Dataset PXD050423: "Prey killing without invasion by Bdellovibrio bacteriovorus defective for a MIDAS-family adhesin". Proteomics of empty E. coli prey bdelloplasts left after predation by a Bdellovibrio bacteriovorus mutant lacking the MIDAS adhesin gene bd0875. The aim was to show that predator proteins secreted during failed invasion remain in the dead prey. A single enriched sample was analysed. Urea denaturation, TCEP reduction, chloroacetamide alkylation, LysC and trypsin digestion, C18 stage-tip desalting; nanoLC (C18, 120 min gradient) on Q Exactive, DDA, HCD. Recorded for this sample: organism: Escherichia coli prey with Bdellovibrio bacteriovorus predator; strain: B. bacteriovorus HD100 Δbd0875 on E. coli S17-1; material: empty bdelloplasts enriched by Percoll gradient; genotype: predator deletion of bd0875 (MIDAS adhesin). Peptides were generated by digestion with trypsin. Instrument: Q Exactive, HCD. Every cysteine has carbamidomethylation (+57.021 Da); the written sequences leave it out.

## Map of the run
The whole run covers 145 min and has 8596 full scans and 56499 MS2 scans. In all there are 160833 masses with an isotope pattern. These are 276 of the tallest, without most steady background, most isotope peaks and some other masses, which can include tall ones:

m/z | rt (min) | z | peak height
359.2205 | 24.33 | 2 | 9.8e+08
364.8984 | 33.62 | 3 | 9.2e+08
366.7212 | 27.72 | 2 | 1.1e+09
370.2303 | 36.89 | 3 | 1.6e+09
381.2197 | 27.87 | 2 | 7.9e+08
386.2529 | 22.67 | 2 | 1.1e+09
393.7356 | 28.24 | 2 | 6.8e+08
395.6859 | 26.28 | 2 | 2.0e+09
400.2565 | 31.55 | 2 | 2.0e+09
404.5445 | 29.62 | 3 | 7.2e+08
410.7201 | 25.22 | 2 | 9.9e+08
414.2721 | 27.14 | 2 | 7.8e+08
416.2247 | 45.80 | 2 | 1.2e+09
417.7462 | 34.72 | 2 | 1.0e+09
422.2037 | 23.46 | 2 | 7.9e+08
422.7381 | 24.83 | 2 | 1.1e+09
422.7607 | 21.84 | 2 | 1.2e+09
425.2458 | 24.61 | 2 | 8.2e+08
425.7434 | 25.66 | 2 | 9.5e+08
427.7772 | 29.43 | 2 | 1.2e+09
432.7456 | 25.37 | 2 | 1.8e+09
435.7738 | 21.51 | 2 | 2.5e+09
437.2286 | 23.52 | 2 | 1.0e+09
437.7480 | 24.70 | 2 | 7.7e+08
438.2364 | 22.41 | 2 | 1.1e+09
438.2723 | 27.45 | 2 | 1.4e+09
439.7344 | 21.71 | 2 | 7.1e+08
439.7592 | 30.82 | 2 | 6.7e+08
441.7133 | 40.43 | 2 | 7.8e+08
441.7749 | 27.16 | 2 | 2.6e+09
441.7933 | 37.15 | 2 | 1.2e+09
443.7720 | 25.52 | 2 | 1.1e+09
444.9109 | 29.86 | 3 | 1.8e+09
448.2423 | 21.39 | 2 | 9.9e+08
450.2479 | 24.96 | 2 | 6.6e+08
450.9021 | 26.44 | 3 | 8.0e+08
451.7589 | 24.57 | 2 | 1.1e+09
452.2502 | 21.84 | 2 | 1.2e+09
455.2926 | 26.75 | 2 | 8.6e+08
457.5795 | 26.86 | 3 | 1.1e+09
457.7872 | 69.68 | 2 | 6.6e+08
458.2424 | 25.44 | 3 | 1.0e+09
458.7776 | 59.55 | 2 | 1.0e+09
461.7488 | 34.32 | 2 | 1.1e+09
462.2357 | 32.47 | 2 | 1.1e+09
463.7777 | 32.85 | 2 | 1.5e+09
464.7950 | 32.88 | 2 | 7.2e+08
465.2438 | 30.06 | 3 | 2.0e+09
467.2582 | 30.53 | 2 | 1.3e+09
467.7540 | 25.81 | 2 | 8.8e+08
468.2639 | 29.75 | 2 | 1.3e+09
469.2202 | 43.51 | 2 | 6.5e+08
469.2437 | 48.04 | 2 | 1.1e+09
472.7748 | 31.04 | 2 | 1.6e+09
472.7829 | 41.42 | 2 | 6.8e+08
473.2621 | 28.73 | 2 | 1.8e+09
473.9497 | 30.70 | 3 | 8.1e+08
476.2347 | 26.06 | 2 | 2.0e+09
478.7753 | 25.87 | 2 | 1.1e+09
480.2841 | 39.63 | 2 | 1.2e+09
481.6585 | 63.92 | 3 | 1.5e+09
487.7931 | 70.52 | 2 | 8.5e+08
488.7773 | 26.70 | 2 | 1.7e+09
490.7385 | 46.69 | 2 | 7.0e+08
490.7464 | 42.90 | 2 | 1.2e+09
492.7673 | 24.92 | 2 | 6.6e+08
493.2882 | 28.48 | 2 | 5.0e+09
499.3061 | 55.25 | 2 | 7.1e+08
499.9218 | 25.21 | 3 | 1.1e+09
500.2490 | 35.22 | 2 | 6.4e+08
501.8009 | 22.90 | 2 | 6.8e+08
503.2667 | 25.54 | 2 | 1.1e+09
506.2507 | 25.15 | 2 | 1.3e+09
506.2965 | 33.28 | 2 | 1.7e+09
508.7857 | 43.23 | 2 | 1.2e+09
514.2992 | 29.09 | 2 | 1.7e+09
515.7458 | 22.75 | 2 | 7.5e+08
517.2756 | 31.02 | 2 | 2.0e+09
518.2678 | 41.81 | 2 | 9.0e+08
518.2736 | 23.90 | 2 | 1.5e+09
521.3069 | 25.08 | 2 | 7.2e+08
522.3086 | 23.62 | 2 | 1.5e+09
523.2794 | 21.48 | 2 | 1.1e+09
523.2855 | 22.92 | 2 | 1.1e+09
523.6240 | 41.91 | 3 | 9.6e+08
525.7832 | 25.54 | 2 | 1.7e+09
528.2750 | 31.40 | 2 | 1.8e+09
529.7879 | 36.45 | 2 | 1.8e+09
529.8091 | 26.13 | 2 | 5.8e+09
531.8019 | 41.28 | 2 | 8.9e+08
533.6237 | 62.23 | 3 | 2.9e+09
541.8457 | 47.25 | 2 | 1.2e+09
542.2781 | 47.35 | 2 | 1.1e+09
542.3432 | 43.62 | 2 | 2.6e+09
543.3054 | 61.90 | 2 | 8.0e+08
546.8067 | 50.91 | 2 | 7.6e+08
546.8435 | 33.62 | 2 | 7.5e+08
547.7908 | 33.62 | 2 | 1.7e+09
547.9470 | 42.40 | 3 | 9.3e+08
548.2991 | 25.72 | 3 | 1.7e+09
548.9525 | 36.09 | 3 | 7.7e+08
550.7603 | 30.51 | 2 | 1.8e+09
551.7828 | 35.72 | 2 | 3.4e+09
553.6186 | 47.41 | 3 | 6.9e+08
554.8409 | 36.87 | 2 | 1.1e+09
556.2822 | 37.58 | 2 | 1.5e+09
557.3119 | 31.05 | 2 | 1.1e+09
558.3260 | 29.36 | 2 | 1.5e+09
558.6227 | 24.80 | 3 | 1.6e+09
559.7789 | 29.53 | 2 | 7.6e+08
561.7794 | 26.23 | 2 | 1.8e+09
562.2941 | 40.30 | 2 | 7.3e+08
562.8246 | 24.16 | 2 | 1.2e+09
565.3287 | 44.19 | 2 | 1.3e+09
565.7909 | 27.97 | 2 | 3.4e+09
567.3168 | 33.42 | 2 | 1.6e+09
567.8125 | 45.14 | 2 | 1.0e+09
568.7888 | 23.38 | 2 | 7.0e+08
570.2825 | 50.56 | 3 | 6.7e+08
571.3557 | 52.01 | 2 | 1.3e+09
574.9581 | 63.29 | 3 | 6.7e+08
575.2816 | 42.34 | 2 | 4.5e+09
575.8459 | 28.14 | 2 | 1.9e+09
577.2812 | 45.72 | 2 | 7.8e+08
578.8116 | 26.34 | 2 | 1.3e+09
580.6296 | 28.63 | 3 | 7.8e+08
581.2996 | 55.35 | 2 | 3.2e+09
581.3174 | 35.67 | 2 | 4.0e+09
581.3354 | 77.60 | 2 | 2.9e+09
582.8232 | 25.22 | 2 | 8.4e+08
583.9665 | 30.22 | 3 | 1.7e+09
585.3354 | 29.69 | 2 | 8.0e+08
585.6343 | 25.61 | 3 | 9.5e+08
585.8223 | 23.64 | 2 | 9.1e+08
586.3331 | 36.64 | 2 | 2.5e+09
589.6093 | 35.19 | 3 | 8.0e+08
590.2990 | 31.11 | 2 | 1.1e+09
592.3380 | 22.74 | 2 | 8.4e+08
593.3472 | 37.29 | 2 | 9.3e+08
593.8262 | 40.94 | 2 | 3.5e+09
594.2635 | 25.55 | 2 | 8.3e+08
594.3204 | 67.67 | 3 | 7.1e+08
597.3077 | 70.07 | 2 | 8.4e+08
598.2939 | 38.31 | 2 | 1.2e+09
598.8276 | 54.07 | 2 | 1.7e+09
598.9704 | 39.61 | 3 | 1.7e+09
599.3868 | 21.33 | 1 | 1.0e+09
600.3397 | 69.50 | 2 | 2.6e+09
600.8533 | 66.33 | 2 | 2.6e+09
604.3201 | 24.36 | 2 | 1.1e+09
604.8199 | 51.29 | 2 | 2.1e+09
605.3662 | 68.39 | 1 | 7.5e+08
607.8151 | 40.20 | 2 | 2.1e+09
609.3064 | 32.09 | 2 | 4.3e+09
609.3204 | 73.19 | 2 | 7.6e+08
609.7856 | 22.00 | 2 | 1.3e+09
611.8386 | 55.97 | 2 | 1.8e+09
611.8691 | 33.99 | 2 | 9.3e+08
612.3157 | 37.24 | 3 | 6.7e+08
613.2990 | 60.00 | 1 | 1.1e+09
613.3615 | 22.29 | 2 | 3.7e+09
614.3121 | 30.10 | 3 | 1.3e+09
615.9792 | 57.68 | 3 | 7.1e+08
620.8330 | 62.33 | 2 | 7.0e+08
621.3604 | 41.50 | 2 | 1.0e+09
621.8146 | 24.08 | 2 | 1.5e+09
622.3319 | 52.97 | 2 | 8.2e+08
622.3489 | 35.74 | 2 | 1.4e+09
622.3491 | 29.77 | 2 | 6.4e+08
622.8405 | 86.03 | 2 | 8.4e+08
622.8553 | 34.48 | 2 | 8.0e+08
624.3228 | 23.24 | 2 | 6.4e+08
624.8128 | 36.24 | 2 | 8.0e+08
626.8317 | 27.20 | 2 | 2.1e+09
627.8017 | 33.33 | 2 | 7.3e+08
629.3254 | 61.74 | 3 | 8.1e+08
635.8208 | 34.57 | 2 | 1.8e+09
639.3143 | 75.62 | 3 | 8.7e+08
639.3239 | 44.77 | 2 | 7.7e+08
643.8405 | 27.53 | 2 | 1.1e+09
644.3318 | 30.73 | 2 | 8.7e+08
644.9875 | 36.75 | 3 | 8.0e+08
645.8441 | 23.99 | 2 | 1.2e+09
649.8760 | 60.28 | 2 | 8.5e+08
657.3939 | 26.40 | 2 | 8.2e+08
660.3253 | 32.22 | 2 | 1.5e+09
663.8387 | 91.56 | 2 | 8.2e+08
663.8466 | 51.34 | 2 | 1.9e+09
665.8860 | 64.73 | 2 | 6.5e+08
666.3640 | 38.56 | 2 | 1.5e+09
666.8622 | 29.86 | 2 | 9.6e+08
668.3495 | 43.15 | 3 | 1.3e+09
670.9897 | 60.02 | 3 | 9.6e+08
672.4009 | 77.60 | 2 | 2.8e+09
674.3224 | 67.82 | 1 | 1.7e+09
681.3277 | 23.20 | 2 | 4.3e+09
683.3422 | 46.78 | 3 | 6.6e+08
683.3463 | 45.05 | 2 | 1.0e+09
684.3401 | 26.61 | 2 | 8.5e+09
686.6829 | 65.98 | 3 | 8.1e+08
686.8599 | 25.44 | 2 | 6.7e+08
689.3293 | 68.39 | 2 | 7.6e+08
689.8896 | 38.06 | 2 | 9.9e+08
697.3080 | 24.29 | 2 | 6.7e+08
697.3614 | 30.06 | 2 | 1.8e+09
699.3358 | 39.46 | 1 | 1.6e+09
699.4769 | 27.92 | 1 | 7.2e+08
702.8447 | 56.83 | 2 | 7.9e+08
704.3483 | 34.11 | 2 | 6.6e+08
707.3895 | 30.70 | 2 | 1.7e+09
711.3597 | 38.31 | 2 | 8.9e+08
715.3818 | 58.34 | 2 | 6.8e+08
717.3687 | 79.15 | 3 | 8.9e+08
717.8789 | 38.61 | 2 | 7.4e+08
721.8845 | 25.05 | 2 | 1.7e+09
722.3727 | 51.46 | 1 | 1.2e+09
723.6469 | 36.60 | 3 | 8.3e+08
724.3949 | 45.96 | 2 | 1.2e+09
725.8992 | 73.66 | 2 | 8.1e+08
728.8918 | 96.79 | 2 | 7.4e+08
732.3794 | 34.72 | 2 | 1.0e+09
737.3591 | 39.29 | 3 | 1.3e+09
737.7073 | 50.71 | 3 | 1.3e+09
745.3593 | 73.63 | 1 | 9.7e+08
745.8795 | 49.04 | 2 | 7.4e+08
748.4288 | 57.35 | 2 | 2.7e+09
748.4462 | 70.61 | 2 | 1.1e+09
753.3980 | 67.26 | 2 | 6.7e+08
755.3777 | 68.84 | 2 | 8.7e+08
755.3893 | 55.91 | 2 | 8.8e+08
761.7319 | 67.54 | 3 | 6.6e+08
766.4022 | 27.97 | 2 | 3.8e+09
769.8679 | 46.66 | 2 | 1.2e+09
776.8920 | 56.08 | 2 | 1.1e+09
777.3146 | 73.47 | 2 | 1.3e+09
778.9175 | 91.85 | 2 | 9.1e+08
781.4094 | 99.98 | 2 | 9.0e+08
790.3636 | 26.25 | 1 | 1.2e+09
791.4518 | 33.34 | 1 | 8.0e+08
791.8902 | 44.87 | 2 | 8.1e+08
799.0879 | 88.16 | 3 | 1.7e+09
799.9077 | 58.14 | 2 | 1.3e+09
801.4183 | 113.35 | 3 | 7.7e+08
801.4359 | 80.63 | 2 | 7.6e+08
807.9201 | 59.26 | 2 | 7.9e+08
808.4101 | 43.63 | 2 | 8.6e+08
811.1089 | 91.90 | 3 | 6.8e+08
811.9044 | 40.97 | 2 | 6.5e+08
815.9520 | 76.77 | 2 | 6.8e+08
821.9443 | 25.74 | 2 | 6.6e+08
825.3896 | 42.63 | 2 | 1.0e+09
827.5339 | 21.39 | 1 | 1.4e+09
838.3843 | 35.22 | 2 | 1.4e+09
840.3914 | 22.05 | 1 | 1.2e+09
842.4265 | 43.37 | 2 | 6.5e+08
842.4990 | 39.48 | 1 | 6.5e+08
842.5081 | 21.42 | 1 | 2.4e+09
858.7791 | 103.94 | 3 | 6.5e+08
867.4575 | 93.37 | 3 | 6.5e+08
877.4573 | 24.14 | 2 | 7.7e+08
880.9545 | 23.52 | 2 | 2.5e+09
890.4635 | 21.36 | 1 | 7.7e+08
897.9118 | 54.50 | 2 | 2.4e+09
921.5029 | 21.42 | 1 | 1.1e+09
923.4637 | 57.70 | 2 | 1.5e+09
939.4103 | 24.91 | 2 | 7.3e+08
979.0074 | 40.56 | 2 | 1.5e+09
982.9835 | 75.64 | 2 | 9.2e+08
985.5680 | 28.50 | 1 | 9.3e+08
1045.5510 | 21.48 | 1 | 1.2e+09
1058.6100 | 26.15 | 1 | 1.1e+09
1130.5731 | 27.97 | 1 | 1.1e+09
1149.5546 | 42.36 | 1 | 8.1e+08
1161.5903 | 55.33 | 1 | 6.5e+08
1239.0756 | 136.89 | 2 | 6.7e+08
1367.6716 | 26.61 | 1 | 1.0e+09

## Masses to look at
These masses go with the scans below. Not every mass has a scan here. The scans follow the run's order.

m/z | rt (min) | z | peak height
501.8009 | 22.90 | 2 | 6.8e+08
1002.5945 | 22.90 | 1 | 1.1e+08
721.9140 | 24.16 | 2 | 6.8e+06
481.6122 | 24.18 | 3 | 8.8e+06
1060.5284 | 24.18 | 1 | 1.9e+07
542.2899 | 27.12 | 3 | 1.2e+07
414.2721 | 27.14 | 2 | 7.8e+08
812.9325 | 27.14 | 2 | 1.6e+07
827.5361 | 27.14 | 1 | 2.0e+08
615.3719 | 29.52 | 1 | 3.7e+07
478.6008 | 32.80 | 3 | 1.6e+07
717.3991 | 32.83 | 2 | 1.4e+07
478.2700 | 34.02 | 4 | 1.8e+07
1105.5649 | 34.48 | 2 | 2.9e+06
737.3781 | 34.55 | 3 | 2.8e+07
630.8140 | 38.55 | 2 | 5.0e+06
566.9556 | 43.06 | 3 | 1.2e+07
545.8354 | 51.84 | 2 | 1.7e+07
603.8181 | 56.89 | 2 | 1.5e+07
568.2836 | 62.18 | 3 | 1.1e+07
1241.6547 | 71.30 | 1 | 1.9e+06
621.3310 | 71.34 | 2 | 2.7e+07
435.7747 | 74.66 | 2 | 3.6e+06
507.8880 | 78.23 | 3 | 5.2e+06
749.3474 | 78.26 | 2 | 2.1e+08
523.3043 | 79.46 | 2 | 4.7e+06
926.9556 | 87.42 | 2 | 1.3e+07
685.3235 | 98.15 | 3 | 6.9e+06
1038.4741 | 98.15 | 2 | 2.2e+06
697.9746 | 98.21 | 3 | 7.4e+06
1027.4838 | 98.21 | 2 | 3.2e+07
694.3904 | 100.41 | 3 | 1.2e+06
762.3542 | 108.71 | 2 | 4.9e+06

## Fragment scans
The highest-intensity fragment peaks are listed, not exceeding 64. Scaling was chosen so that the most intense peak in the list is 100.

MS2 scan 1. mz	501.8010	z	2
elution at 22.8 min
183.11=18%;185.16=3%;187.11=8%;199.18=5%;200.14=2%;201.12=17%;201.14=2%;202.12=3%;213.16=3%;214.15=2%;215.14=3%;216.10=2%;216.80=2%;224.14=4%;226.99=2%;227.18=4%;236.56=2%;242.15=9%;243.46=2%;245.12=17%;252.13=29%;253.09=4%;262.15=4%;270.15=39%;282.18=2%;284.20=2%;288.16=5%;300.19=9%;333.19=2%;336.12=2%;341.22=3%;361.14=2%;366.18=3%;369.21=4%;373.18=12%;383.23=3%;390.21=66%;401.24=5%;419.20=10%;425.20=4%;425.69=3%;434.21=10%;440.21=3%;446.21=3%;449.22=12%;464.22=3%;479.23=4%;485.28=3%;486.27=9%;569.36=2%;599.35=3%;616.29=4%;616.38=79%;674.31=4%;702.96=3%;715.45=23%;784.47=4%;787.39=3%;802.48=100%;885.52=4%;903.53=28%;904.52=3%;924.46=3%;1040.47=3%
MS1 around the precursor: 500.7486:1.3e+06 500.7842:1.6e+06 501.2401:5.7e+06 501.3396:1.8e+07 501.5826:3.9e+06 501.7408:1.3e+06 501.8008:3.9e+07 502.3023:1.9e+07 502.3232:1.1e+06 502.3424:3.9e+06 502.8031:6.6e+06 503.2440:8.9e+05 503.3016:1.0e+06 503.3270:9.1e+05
Peak assignments: b2-H2O at 183.11, VL-CO internal at 185.16, SV internal at 187.11, LI-CO internal at 199.18, b2 at 201.12, VL internal at 213.16, GAS internal at 216.10, LI internal at 227.18, IGA internal at 242.15, y2-NH3 at 245.12, y2 at 262.15, b3-H2O at 270.15, SVL-H2O internal at 282.18, LIG internal at 284.20, b3 at 288.16, SVL internal at 300.19, y3 at 333.19, b4-H2O at 369.21, y4-NH3 at 373.18, y4 at 390.21, TSVL internal at 401.24, y5-H2O at 485.28, y5-NH3 at 486.27, y6-NH3 at 599.35, y6 at 616.38, y7 at 715.45, y8-H2O at 784.47, y8 at 802.48, y9-H2O at 885.52, y9 at 903.53
Proposed peptide: VTSVLIGASR
Match probability: 99%
Other possibilities: none close

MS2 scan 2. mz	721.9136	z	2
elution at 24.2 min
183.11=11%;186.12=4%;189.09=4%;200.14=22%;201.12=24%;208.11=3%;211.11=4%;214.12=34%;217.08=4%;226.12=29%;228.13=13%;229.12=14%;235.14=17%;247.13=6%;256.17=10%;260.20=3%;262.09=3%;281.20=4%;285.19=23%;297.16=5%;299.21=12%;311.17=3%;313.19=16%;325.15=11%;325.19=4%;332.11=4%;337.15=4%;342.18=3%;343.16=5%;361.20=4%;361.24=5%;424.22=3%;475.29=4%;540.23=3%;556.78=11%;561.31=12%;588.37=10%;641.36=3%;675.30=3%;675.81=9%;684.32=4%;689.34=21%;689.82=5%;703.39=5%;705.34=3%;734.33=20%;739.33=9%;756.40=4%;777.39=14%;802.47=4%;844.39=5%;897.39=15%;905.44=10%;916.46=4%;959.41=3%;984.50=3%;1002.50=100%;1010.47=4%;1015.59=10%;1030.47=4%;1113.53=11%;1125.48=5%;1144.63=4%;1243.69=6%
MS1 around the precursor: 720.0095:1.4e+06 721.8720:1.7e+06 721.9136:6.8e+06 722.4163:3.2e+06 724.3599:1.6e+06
Peak assignments: b2-NH3 at 183.11, b2 at 200.14, y2 at 260.20, b3-H2O at 281.20, b3 at 299.21, y3 at 361.24, y4 at 475.29, y5 at 588.37, b7 at 641.36, y6 at 703.39, y7 at 802.47, y10 at 1015.59, y11 at 1144.63, y12 at 1243.69
Proposed peptide: AKVEGGVVDLNTLK
Match probability: 99%
Other possibilities: none close

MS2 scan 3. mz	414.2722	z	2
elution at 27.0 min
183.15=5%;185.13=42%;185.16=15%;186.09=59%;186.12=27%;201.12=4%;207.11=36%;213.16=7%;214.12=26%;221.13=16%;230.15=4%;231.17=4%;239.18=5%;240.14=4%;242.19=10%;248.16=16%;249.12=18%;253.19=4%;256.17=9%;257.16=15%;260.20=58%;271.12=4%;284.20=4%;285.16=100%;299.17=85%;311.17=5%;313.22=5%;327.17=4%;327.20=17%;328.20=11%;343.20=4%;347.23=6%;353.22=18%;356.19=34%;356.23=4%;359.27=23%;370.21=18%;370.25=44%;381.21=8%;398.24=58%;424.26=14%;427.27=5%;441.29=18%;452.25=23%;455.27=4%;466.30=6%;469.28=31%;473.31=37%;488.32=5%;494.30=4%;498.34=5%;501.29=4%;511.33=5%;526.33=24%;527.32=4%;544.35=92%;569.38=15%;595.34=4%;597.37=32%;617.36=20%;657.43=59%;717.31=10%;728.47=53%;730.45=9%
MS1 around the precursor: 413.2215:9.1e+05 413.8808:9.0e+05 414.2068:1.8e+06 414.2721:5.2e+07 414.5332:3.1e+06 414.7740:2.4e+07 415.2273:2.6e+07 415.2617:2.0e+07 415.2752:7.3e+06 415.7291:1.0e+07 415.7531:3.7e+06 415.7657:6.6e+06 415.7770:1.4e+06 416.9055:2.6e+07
Peak assignments: y2-H2O at 242.19, AIA internal at 256.17, y2 at 260.20, b3 at 284.20, ANV internal at 285.16, IAN internal at 299.17, NVL internal at 327.20, y3 at 359.27, AIAN internal at 370.21, IANV internal at 398.24, a5 at 441.29, b5-NH3 at 452.25, b5 at 469.28, y4 at 473.31, y5-NH3 at 527.32, y5 at 544.35, y6 at 657.43, y7 at 728.47
Proposed peptide: VAIANVLK
Match probability: 99%
Other possibilities: none close

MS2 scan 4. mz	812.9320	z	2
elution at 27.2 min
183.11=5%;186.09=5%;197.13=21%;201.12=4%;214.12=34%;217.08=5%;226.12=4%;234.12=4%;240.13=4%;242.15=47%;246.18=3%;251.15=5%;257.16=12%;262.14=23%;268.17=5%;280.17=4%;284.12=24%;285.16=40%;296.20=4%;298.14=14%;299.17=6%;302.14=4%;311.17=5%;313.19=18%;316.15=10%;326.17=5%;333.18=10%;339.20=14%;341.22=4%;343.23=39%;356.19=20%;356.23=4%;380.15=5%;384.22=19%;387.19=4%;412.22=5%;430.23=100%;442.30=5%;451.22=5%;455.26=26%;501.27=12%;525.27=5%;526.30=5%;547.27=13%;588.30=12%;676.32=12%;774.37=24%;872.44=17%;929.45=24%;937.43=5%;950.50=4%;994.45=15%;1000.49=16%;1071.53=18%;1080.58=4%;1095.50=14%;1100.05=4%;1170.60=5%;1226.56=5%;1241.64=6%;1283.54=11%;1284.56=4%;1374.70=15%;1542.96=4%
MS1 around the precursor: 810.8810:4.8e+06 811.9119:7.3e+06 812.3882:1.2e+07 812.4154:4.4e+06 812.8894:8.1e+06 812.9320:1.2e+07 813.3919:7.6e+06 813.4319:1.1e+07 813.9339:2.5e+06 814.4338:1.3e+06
Peak assignments: b3 at 214.12, AGP internal at 226.12, AAV internal at 242.15, a4 at 257.16, b4 at 285.16, VAAG internal at 299.17, AAAV internal at 313.19, PVE internal at 326.17, AVAV internal at 341.22, a5 at 356.23, b5 at 384.22, y3-H2O at 387.19, b6 at 455.26, y5 at 547.27, y6 at 676.32, y8 at 872.44, y9 at 929.45, y10 at 1000.49, y11 at 1071.53, y12 at 1170.60, y13 at 1241.64
Proposed peptide: AAAAVAVAAGPVEAAEEK
Match probability: 99%
Other possibilities: none close

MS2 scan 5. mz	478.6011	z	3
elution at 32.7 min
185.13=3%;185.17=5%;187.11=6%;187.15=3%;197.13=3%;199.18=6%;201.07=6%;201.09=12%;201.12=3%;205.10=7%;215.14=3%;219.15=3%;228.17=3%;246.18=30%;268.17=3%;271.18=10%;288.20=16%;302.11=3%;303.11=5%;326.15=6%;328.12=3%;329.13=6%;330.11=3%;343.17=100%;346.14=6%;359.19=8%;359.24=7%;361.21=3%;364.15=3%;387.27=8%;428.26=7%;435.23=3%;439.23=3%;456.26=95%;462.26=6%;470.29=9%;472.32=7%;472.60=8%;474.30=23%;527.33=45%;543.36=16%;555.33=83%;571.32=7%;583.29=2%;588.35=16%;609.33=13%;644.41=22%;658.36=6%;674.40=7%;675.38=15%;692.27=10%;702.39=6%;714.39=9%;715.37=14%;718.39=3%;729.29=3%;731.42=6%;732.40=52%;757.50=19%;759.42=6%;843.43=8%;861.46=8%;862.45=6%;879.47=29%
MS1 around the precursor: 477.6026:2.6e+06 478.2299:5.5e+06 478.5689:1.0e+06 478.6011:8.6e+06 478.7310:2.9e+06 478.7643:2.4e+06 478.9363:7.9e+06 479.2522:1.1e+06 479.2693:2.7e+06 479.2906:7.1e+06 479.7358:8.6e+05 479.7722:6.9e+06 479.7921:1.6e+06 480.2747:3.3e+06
Peak assignments: SV internal at 187.11, FG internal at 205.10, y2 at 288.20, b3-NH3 at 326.15, b3 at 343.17, y3 at 387.27, a4 at 428.26, b4-NH3 at 439.23, b4 at 456.26, y4 at 474.30, a5 at 527.33, b5 at 555.33, y5-NH3 at 571.32, y5 at 588.35, y6-NH3 at 658.36, y6 at 675.38, y7-H2O at 714.39, y7-NH3 at 715.37, a7 at 731.42, y7 at 732.40, b7 at 759.42, y8-H2O at 861.46, y8-NH3 at 862.45, y8 at 879.47
Proposed peptide: RADLVFGSNSVLR
Match probability: 99%
Other possibilities: none close

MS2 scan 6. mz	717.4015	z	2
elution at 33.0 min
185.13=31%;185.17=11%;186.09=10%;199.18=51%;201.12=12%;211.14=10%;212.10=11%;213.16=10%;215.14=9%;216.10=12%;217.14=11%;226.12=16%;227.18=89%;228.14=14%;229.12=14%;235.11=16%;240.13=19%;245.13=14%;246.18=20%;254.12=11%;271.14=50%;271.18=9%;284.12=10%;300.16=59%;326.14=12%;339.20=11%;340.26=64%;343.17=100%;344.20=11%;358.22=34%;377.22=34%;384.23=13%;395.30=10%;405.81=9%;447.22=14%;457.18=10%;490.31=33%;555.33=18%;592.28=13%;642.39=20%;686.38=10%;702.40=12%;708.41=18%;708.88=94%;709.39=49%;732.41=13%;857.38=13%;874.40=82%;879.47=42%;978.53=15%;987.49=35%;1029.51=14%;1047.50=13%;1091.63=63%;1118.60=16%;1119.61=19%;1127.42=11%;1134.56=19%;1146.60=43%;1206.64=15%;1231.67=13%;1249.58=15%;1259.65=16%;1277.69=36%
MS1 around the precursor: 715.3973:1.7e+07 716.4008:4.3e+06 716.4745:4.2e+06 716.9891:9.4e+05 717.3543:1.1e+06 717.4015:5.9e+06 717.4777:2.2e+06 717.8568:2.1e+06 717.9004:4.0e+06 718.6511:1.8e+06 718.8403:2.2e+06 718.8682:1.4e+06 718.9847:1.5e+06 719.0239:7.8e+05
The same neutral mass as scan 5, at another charge and at about the same time. The peaks in common include scan 5's b3, b5, y7 and y8.
Peak assignments: y2-NH3 at 271.18, ADL internal at 300.16, b3-NH3 at 326.14, b3 at 343.17, b5 at 555.33, b6 at 702.40, parent-NH3++ at 708.88, y7 at 732.41, y8 at 879.47, y9 at 978.53, b10-H2O at 1029.51, y10 at 1091.63, a11 at 1118.60, a11 13C at 1119.61, b11 at 1146.60, y11 at 1206.64, b12 at 1259.65, y12 at 1277.69
Proposed peptide: RADLVFGSNSVLR
Match probability: 99%
Other possibilities: none close

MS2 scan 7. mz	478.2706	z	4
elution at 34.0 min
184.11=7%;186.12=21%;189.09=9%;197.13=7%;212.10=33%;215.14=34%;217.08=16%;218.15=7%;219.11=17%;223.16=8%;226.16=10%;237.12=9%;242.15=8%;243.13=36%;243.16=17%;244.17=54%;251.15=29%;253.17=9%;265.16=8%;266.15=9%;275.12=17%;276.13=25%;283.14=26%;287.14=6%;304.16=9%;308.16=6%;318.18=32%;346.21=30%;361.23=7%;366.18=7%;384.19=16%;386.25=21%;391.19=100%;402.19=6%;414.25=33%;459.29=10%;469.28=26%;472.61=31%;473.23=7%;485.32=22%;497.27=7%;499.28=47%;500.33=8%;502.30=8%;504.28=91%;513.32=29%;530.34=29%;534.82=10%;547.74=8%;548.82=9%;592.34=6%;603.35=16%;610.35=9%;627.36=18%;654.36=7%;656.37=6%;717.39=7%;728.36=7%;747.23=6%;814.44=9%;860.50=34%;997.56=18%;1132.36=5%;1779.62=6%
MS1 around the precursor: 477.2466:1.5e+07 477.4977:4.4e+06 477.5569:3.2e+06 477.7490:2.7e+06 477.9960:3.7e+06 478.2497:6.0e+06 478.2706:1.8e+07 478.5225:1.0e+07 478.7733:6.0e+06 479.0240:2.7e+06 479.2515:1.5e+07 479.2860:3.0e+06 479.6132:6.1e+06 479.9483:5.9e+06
Peak assignments: b3 at 283.14, y2-NH3 at 287.14, y2 at 304.16, b4-H2O at 366.18, b4 at 384.19, y3 at 391.19, a5 at 469.28, b5 at 497.27, b9++ at 499.28, y4 at 504.28, b10++ at 548.82, b6-H2O at 592.34, y5 at 603.35, b6 at 610.35, b12++ at 654.36, y6 at 717.39, y7 at 814.44, b8 at 860.50, b9 at 997.56
Proposed peptide: PGQTLLLHHVPNVLSER
Match probability: 99%
Other possibilities: none close

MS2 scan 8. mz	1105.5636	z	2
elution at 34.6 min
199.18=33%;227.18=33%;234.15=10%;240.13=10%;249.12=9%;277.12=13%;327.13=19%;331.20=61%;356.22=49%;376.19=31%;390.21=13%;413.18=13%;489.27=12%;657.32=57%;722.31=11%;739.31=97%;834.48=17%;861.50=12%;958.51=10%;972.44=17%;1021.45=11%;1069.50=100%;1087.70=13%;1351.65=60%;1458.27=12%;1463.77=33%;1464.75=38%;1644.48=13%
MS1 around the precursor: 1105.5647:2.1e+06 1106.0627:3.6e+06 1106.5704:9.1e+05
Peak assignments: a2 at 199.18, b2 at 227.18, y2 at 234.15, EF-CO internal at 249.12, EF internal at 277.12, PND internal at 327.13, y3 at 331.20, b3 at 356.22, EFV internal at 376.19, IEF internal at 390.21, PPSM internal at 413.18, IEFV internal at 489.27, y6 at 657.32, y9 at 972.44, y10 at 1069.50
Proposed peptide: IIEFVEKPANPPSMPNDPSK
Match probability: 90%
Other possibilities: none close

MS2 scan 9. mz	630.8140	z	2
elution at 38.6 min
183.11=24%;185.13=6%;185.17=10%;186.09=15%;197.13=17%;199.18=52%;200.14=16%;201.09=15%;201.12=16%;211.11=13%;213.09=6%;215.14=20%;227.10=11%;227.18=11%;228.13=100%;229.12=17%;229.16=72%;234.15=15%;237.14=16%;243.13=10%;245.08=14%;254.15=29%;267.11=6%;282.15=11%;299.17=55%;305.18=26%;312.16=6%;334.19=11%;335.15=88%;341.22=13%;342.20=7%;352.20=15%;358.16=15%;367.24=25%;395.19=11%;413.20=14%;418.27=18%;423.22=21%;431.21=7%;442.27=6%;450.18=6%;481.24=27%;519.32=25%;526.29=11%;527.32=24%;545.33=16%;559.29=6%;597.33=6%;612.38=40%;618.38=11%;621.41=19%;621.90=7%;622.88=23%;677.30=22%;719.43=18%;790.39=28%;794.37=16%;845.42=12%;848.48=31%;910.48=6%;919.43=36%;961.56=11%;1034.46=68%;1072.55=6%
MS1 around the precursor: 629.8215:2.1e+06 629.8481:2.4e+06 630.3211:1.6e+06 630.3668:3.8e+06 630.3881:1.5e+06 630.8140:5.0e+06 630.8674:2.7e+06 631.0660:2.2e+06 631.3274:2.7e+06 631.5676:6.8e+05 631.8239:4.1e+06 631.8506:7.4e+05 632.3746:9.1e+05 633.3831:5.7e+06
Peak assignments: a2 at 199.18, b2 at 227.18, y2 at 335.15, LNI internal at 341.22, b3 at 342.20, IDE internal at 358.16, y3 at 450.18, y5 at 677.30, y6 at 790.39, y7 at 919.43, y8 at 1034.46
Proposed peptide: LIDELNIDCR
Match probability: 90%
Other possibilities: none close
Another precursor seems to contribute: INALETVTIASK, 2+, precursor 630.37. Ions: b2 at 228.13, y2 at 234.15, b3 at 299.17, y3 at 305.18, y4 at 418.27, y5 at 519.32, y6 at 618.38, y7 at 719.43, y8 at 848.48, y9 at 961.56

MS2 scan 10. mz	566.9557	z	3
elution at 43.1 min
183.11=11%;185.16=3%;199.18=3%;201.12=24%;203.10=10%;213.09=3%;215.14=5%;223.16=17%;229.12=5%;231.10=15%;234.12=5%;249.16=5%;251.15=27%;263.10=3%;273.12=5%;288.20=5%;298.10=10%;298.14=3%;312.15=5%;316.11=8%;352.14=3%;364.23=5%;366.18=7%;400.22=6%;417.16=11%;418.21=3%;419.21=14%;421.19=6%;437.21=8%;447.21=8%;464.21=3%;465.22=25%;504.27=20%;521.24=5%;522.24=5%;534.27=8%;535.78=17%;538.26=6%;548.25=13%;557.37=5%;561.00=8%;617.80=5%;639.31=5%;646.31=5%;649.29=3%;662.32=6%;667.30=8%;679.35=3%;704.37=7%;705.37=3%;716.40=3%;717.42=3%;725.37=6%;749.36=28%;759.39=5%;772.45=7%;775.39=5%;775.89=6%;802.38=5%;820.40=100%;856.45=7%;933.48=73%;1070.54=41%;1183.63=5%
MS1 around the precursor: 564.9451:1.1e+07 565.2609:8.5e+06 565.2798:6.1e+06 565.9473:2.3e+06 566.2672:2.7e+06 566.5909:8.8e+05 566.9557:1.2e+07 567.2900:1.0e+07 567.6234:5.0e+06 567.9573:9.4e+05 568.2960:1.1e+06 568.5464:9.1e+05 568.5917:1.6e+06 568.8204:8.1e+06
Peak assignments: b2-H2O at 183.11, b2 at 201.12, TE-CO internal at 203.10, TE-H2O internal at 213.09, IH-CO internal at 223.16, DI internal at 229.12, TE internal at 231.10, IH internal at 251.15, y2-NH3 at 273.12, EAD-H2O internal at 298.10, b3-H2O at 312.15, EAD internal at 316.11, IHI internal at 364.23, y6-H2O++ at 366.18, IASQ internal at 400.22, TEAD internal at 417.16, y3 at 421.19, ADIH internal at 437.21, y4 at 534.27, y9++ at 535.78, y5 at 662.32, b13++ at 705.37, y6 at 749.36, y7-H2O at 802.38, y7 at 820.40, y8 at 933.48, y9 at 1070.54, y10 at 1183.63
Proposed peptide: VTEADIHIASQLMDR
Match probability: 99%
Other possibilities: none close

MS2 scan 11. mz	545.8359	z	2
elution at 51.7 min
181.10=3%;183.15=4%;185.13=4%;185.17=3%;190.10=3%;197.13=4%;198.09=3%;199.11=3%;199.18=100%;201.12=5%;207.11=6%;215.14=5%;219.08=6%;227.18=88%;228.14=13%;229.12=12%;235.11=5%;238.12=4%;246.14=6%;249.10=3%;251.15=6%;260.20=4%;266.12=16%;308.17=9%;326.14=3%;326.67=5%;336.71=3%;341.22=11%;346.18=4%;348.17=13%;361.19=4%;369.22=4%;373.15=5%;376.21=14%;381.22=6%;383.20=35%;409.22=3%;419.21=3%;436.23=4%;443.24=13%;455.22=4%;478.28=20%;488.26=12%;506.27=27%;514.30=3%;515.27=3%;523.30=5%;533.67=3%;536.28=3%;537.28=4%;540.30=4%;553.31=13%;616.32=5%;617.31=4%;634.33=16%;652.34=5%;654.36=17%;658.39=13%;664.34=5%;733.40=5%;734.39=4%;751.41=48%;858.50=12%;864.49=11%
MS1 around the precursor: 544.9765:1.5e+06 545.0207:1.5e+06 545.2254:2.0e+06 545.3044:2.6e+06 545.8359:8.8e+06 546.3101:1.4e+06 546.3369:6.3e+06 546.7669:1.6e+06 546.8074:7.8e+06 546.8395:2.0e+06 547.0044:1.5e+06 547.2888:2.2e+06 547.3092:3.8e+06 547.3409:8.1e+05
Peak assignments: PT-H2O internal at 181.10, PT internal at 199.11, a2 at 199.18, b2 at 227.18, y2-H2O at 228.14, y2-NH3 at 229.12, y2 at 246.14, LH internal at 251.15, HQ internal at 266.12, GLH internal at 308.17, IPTG internal at 369.22, y7++ at 376.21, y3 at 383.20, TGLH internal at 409.22, GLHQ internal at 436.23, PTGLH internal at 506.27, y5-NH3 at 536.28, y5 at 553.31, PTGLHQ internal at 634.33, y6 at 654.36, y7-H2O at 733.40, y7-NH3 at 734.39, y7 at 751.41, y8 at 864.49
Proposed peptide: LLIPTGLHQV
Match probability: 99%
Other possibilities: none close

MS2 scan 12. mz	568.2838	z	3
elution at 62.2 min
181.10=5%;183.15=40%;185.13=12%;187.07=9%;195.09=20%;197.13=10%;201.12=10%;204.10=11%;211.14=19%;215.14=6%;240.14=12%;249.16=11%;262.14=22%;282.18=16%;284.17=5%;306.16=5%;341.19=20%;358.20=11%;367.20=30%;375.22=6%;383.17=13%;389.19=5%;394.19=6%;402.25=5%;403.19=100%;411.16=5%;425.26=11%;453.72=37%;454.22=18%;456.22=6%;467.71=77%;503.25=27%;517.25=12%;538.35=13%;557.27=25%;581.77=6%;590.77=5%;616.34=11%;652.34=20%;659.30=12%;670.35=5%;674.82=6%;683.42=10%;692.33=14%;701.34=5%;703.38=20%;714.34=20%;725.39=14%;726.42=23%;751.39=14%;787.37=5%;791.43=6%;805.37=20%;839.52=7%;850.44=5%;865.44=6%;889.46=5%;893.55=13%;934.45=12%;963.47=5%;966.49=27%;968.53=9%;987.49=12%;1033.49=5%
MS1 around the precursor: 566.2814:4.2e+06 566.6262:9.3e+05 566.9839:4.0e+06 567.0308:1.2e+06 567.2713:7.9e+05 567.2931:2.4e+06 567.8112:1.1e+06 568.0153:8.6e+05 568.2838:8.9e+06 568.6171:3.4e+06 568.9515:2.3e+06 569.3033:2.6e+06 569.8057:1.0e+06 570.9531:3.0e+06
Peak assignments: b3-H2O at 240.14, y2 at 284.17, y3 at 341.19, y4 at 456.22, y5 at 557.27, y6-H2O at 652.34, y6 at 670.35, y12++ at 674.82, y13-H2O++ at 714.34, b8-H2O at 787.37, b8 at 805.37, b10 at 1033.49
Proposed peptide: GSLPIALDEVITDGHK and a calcium ion in place of two protons (+37.947 Da), position not fixed by the fragments
Match probability: 40%
Other possibilities: none close

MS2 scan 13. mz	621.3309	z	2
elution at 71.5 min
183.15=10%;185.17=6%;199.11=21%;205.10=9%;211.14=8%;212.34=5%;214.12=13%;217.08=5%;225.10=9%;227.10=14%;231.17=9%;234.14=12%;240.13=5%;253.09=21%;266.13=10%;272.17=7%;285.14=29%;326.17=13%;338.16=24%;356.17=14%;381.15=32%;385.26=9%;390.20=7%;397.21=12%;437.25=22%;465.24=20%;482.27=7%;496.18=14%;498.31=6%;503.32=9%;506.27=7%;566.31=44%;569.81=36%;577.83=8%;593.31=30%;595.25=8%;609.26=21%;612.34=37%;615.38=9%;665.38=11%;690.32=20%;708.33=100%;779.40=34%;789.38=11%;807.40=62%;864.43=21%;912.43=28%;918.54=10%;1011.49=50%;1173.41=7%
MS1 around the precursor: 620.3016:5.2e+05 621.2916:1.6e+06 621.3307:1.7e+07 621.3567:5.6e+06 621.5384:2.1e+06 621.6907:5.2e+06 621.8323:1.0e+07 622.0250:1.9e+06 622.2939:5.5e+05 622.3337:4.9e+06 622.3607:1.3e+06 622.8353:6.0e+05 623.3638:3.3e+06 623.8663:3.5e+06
Peak assignments: a2 at 185.17, y2 at 231.17, DHQ internal at 381.15, a4 at 437.25, b4 at 465.24, DHQD internal at 496.18, b5 at 593.31, b6-H2O at 690.32, b6 at 708.33, a7 at 779.40, b7-H2O at 789.38, b7 at 807.40, b9 at 1011.49
Proposed peptide: VLDHQDVFGVL
Match probability: 99%
Other possibilities: none close

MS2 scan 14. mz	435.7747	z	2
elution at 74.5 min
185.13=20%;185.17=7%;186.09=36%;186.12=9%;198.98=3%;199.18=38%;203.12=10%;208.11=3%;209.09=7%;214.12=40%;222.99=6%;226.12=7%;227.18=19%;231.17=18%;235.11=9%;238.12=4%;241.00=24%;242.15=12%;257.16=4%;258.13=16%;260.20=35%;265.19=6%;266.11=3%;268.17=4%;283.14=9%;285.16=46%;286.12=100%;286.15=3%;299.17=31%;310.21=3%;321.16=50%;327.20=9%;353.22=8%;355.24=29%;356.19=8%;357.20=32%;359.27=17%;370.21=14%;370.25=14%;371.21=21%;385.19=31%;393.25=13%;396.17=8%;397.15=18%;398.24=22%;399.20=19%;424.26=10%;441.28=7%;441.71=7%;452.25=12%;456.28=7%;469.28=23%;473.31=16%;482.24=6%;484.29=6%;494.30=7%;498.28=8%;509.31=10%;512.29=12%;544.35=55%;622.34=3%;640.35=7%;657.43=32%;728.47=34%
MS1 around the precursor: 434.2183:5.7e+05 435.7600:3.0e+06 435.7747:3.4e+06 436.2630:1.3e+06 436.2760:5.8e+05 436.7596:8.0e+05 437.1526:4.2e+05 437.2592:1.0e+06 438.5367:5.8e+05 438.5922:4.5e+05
Relative to scan 3, this peptide measures about 43.00 Da heavier. Recurring here: scan 3's y2, y3, y4, y5, y6 and y7. Shifted by that mass: scan 3's b3 to 327.20, b5 to 512.29.
Peak assignments: a2 at 186.12, b2 at 214.12, y2 at 260.20, ANV internal at 285.16, IAN internal at 299.17, b3 at 327.20, y3 at 359.27, AIAN internal at 370.21, a4 at 370.25, b4 at 398.24, y4-NH3 at 456.28, y4 at 473.31, a5 at 484.29, b5 at 512.29, y5 at 544.35, y6 at 657.43, y7 at 728.47
Proposed peptide: [Carbamyl]-VAIANVLK
Match probability: 90%
Other possibilities: none close

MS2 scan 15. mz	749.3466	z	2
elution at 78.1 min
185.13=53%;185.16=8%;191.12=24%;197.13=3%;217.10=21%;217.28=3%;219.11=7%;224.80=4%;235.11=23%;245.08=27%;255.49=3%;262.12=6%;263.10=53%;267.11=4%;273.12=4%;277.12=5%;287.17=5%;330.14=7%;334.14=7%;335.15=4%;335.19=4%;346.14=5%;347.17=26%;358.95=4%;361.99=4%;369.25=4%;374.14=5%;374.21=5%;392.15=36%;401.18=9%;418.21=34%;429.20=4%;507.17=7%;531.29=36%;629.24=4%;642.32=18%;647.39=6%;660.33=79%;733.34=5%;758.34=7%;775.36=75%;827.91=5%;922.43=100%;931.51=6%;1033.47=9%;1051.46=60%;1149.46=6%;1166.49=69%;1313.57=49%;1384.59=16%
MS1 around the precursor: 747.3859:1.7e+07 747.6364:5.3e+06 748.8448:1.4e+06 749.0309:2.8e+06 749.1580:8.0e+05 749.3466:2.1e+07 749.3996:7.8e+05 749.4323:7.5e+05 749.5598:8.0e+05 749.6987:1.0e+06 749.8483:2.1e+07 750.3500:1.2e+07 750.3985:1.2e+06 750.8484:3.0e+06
Peak assignments: b2 at 185.13, AF-CO internal at 191.12, AF internal at 219.11, FD-CO internal at 235.11, DE internal at 245.08, FD internal at 263.10, y2-NH3 at 273.12, EF internal at 277.12, y3-NH3 at 330.14, AFD internal at 334.14, y3 at 347.17, FDE-H2O internal at 374.14, FDE internal at 392.15, y4-NH3 at 401.18, y4 at 418.21, DEFD internal at 507.17, y5 at 531.29, y6-H2O at 642.32, y6 at 660.33, y7-NH3 at 758.34, y7 at 775.36, y8 at 922.43, y9-H2O at 1033.47, y9 at 1051.46, y10-NH3 at 1149.46, y10 at 1166.49, y11 at 1313.57, y12 at 1384.59
Proposed peptide: LAFDEFDELAGDR
Match probability: 99%
Other possibilities: none close

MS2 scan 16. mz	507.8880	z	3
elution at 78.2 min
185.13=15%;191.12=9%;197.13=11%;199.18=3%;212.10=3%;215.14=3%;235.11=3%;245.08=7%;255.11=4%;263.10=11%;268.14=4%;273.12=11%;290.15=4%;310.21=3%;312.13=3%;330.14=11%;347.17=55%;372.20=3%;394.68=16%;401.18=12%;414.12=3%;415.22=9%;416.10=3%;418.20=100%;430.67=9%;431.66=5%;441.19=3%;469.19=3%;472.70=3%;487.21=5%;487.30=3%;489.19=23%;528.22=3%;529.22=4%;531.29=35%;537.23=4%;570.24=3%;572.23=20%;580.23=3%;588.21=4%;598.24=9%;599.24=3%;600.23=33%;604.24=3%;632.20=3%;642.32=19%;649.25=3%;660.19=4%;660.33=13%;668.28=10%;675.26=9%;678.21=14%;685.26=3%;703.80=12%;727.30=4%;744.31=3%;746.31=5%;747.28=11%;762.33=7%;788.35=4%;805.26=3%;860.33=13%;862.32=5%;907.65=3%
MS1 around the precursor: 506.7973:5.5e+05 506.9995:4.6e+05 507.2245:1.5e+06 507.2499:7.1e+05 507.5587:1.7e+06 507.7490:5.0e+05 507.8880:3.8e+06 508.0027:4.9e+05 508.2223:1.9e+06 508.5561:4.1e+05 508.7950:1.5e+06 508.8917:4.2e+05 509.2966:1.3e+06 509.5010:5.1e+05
Compared with scan 15, the neutral mass is about 23.96 Da heavier. Shared peaks include scan 15's b2, y3, y4, y5 and y6.
Peak assignments: b2 at 185.13, FD-CO internal at 235.11, DE internal at 245.08, FD internal at 263.10, y2-NH3 at 273.12, y2 at 290.15, y3-NH3 at 330.14, y3 at 347.17, y4-NH3 at 401.18, FD[Cation:Al]E internal at 416.10, y4 at 418.20, y5 at 531.29, a5 at 572.23, b5 at 600.23, y6-H2O at 642.32, y6 at 660.33, b7 at 862.32
Proposed peptide: LAFDEFDELAGDR plus an aluminium ion in place of three protons (+23.958 Da), site not determined
Match probability: 90%
Other possibilities: none close

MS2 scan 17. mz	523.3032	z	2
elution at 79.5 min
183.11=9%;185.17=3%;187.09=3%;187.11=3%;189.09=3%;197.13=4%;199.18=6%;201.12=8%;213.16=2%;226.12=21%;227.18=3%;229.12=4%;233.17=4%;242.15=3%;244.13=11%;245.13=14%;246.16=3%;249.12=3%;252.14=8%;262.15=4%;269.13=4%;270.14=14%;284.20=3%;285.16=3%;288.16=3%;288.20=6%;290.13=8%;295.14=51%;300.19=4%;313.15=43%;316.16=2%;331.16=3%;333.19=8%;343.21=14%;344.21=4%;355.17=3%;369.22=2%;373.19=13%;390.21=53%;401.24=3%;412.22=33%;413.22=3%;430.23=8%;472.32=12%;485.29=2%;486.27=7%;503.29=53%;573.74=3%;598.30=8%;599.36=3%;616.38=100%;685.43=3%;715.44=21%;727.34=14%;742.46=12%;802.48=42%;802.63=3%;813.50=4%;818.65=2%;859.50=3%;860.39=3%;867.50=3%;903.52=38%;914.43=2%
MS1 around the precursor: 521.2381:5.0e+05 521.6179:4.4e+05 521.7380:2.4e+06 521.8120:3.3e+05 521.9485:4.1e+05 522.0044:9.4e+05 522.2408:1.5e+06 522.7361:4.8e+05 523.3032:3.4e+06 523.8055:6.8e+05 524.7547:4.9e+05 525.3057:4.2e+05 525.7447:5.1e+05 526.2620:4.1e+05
Compared with scan 1, the neutral mass is about 43.00 Da heavier. Recurring here: that scan's y2, y3, y4, y6, y7, y8 and y9. Moved by the same mass: scan 1's b2 to 244.13, b3 to 331.16.
Peak assignments: VL-CO internal at 185.17, SV internal at 187.11, TS internal at 189.09, LI-CO internal at 199.18, VL internal at 213.16, b2-H2O at 226.12, LI internal at 227.18, IGA internal at 242.15, b2 at 244.13, y2-NH3 at 245.13, y2 at 262.15, TSV-H2O internal at 270.14, LIG internal at 284.20, TSV internal at 288.16, SVL internal at 300.19, b3-H2O at 313.15, y3-NH3 at 316.16, b3 at 331.16, y3 at 333.19, y4-NH3 at 373.19, y4 at 390.21, TSVL internal at 401.24, b4-H2O at 412.22, b4 at 430.23, y5-NH3 at 486.27, y5 at 503.29, y6-NH3 at 599.36, y6 at 616.38, y7 at 715.44, y8 at 802.48, y9 at 903.52
Proposed peptide: [Carbamyl]-VTSVLIGASR
Match probability: 90%
Other possibilities: none close

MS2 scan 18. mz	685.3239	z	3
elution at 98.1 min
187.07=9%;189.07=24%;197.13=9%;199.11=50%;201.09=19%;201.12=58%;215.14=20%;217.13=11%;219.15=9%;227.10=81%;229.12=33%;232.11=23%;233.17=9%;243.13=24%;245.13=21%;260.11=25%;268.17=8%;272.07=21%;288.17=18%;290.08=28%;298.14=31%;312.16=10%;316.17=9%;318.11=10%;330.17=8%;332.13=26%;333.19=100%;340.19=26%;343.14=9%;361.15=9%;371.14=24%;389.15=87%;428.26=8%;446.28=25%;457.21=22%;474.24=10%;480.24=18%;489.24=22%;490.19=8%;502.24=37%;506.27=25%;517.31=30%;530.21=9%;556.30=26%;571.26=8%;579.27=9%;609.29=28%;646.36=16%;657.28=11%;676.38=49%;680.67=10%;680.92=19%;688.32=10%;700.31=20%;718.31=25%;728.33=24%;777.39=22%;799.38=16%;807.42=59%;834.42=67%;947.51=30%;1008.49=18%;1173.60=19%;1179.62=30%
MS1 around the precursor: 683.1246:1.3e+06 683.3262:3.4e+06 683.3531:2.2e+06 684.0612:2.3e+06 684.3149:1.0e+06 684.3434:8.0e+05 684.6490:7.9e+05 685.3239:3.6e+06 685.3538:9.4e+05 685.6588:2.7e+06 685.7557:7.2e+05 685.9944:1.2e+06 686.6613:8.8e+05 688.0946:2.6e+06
Peak assignments: b2 at 201.12, b3-H2O at 312.16, y2-NH3 at 316.17, GME internal at 318.11, b3 at 330.17, MEA internal at 332.13, y2 at 333.19, PEL internal at 340.19, ECV-H2O internal at 371.14, ECV internal at 389.15, y3 at 446.28, b4 at 490.19, y4 at 517.31, b5-H2O at 571.26, y5 at 646.36, b6 at 718.31, y6 at 777.39, y7 at 834.42, y8 at 947.51, y10 at 1173.60
Proposed peptide: SLECVEYPELGMEAIWK
Match probability: 99%
Other possibilities: none close

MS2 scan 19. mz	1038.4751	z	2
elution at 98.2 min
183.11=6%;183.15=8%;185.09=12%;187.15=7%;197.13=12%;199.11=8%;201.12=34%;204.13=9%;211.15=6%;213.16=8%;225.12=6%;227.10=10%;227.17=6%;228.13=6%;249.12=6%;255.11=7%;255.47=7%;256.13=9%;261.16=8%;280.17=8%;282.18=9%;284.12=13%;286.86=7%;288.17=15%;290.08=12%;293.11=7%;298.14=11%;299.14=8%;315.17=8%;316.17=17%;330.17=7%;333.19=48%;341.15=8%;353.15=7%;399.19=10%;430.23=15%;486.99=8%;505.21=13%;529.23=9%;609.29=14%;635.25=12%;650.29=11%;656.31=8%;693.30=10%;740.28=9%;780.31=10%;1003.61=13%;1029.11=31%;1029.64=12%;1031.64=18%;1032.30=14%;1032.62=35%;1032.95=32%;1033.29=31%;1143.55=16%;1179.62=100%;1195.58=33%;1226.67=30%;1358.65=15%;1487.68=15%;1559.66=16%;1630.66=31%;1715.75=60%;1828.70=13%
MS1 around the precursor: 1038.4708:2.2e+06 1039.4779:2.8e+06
Relative to scan 18, the neutral mass is about 21.99 Da heavier. Recurring here: scan 18's b2, b3 and y2. Moved by the same mass: that scan's y10 to 1195.58.
Peak assignments: b2-H2O at 183.11, b2 at 201.12, y2-NH3 at 316.17, b3 at 330.17, y2 at 333.19, y10 at 1195.58, y11 at 1358.65, y12 at 1487.68, b13 at 1559.66, b14 at 1630.66
Proposed peptide: SLECVEYPELGMEAIWK + a sodium ion in place of a proton (+21.982 Da) (site open)
Match probability: 90%
Other possibilities: none close

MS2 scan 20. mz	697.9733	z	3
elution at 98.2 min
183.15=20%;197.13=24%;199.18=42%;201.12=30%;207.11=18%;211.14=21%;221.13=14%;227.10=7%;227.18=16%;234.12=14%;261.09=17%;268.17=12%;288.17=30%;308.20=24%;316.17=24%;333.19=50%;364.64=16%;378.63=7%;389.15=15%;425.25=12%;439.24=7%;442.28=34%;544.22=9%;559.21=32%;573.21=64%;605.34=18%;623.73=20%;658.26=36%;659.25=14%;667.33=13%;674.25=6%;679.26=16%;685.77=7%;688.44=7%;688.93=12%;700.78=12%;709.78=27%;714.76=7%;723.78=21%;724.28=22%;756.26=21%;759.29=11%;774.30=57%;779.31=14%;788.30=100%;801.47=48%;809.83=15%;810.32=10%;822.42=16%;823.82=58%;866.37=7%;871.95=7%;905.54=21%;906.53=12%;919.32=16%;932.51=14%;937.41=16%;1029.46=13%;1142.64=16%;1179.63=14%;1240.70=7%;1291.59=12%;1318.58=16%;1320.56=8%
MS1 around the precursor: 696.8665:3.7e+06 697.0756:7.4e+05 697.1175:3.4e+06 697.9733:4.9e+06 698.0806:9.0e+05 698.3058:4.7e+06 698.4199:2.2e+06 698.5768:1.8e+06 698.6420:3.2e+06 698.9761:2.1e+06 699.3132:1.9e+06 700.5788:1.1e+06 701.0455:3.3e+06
Peak assignments: b2 at 201.12, y2-NH3 at 316.17, y2 at 333.19, b6 at 756.26, b7 at 919.32, y15-H2O++ at 937.41
Proposed peptide: SLECVEYPELGMEAIWK, carrying a calcium ion in place of two protons (+37.947 Da) at an undetermined site
Match probability: 30%
Other possibilities: none close

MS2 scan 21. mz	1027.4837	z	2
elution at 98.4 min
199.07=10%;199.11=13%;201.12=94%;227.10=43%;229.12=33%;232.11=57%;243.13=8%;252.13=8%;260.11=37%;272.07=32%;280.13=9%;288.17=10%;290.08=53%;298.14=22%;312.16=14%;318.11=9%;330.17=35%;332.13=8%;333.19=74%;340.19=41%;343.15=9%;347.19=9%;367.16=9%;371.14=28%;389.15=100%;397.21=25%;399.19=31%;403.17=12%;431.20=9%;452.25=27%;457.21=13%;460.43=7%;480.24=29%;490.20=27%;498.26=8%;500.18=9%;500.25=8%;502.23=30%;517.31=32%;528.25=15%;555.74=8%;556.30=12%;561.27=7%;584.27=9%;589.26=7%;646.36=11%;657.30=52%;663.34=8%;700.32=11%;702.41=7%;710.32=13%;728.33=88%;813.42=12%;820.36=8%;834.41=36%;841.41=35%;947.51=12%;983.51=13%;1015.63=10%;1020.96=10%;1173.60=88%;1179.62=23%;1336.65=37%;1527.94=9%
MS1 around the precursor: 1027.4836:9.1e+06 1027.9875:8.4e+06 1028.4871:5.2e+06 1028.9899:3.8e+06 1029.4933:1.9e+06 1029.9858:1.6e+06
The same neutral mass as scan 18, at another charge and at about the same time. Shared peaks include that scan's b3, b4, y2, y4, y5, y7, y8 and y10.
Peak assignments: b2 at 201.12, b3-H2O at 312.16, GME internal at 318.11, b3 at 330.17, MEA internal at 332.13, y2 at 333.19, PEL internal at 340.19, ECV-H2O internal at 371.14, ECV internal at 389.15, PELG internal at 397.21, LEC internal at 403.17, ELGM internal at 431.20, b4 at 490.20, EAIW internal at 500.25, LECV internal at 502.23, y4 at 517.31, PELGM internal at 528.25, a5 at 561.27, b5 at 589.26, y5 at 646.36, y7 at 834.41, y8 at 947.51, y10 at 1173.60, y11 at 1336.65
Proposed peptide: SLECVEYPELGMEAIWK
Match probability: 99%
Other possibilities: none close

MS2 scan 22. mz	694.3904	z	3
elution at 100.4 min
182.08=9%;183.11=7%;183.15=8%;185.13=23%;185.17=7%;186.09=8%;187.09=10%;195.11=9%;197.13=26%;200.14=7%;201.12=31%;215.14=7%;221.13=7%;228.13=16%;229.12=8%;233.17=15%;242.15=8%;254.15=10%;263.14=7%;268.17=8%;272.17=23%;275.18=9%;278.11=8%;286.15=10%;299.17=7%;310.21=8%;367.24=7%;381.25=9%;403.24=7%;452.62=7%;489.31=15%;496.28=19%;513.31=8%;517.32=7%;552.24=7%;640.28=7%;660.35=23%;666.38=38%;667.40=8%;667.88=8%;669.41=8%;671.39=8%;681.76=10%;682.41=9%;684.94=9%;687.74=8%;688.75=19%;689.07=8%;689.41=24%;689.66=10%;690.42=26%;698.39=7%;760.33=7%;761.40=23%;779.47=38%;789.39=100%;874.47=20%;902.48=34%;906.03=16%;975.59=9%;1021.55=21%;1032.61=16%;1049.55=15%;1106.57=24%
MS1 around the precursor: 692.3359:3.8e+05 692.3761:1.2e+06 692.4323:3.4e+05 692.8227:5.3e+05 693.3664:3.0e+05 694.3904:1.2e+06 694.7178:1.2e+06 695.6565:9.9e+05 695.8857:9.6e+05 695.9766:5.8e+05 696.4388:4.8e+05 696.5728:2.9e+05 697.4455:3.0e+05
Peak assignments: GPV internal at 254.15, PVL internal at 310.21, GPVL internal at 367.24, PVLA internal at 381.25, b3 at 403.24, y4 at 496.28, b5 at 660.35, y6 at 666.38, a6 at 761.40, y7 at 779.47, b6 at 789.39, b7 at 902.48, y9 at 975.59, a8 at 1021.55, y10 at 1032.61, b8 at 1049.55, b9 at 1106.57
Proposed peptide: RVFQEEIFGPVLAVTTFK
Match probability: 99%
Other possibilities: none close

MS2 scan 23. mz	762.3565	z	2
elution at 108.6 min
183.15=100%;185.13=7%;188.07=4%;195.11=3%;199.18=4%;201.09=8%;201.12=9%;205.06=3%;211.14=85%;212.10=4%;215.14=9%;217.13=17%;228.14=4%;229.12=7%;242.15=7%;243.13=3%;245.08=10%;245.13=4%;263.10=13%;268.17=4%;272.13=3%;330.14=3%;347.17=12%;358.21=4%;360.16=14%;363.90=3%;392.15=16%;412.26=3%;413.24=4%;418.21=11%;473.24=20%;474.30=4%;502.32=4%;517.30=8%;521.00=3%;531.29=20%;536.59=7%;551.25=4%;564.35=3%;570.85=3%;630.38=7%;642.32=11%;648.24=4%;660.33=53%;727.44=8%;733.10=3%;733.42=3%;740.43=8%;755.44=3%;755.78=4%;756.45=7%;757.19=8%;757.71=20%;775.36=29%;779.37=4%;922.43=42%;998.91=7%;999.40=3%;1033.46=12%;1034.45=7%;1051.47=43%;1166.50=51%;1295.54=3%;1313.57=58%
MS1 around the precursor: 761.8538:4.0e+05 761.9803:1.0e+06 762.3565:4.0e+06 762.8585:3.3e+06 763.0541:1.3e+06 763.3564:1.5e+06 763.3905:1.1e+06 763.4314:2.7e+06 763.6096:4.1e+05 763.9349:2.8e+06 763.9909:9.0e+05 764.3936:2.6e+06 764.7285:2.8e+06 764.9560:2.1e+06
Against scan 15, this peptide measures about 26.02 Da heavier. Recurring here: that scan's y4, y5, y6, y7, y8, y9, y10 and y11. Moved by the same mass: that scan's b2 to 211.14.
Peak assignments: a2 at 183.15, LA internal at 185.13, b2 at 211.14, EL-CO internal at 215.14, LAG internal at 242.15, EL internal at 243.13, DE internal at 245.08, FD internal at 263.10, y3-NH3 at 330.14, y3 at 347.17, b3 at 358.21, FDE internal at 392.15, y4 at 418.21, b4 at 473.24, y5 at 531.29, y6-H2O at 642.32, y6 at 660.33, y7 at 775.36, y8 at 922.43, y9-H2O at 1033.46, y9-NH3 at 1034.45, y9 at 1051.47, y10 at 1166.50, y11 at 1313.57
Proposed peptide: [Delta:H(2)C(2)]-LAFDEFDELAGDR
Match probability: 85%
Other possibilities: none close

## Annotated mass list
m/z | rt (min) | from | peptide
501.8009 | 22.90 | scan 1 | VTSVLIGASR
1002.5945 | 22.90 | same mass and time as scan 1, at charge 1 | VTSVLIGASR
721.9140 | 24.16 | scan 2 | AKVEGGVVDLNTLK
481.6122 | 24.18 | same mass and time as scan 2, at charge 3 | AKVEGGVVDLNTLK
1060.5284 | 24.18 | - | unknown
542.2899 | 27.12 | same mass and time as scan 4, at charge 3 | AAAAVAVAAGPVEAAEEK
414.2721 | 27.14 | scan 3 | VAIANVLK
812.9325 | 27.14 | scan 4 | AAAAVAVAAGPVEAAEEK
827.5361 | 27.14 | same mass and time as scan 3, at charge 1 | VAIANVLK
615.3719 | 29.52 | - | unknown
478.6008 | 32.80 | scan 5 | RADLVFGSNSVLR
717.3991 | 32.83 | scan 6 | RADLVFGSNSVLR
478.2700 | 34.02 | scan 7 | PGQTLLLHHVPNVLSER
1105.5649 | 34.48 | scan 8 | IIEFVEKPANPPSMPNDPSK
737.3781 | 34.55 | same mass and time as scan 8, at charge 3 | IIEFVEKPANPPSMPNDPSK
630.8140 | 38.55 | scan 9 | LIDELNIDCR
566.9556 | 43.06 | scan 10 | VTEADIHIASQLMDR
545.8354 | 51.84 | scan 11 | LLIPTGLHQV
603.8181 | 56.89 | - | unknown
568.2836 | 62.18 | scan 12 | GSLPIALDEVITDGHK with a calcium ion in place of two protons (+37.947 Da) (unlocalised) (only a guess)
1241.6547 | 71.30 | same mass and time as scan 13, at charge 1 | VLDHQDVFGVL
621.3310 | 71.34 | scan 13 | VLDHQDVFGVL
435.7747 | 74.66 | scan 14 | [Carbamyl]-VAIANVLK
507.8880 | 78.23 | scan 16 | LAFDEFDELAGDR + an aluminium ion in place of three protons (+23.958 Da) (site open)
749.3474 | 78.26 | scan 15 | LAFDEFDELAGDR
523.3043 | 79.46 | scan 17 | [Carbamyl]-VTSVLIGASR
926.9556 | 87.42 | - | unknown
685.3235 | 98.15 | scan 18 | SLECVEYPELGMEAIWK
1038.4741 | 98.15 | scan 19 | SLECVEYPELGMEAIWK + a sodium ion in place of a proton (+21.982 Da) (site open)
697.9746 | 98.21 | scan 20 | SLECVEYPELGMEAIWK + a calcium ion in place of two protons (+37.947 Da) (site open) (only a guess)
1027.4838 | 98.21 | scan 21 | SLECVEYPELGMEAIWK
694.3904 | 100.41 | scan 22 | RVFQEEIFGPVLAVTTFK
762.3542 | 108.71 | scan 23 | [Delta:H(2)C(2)]-LAFDEFDELAGDR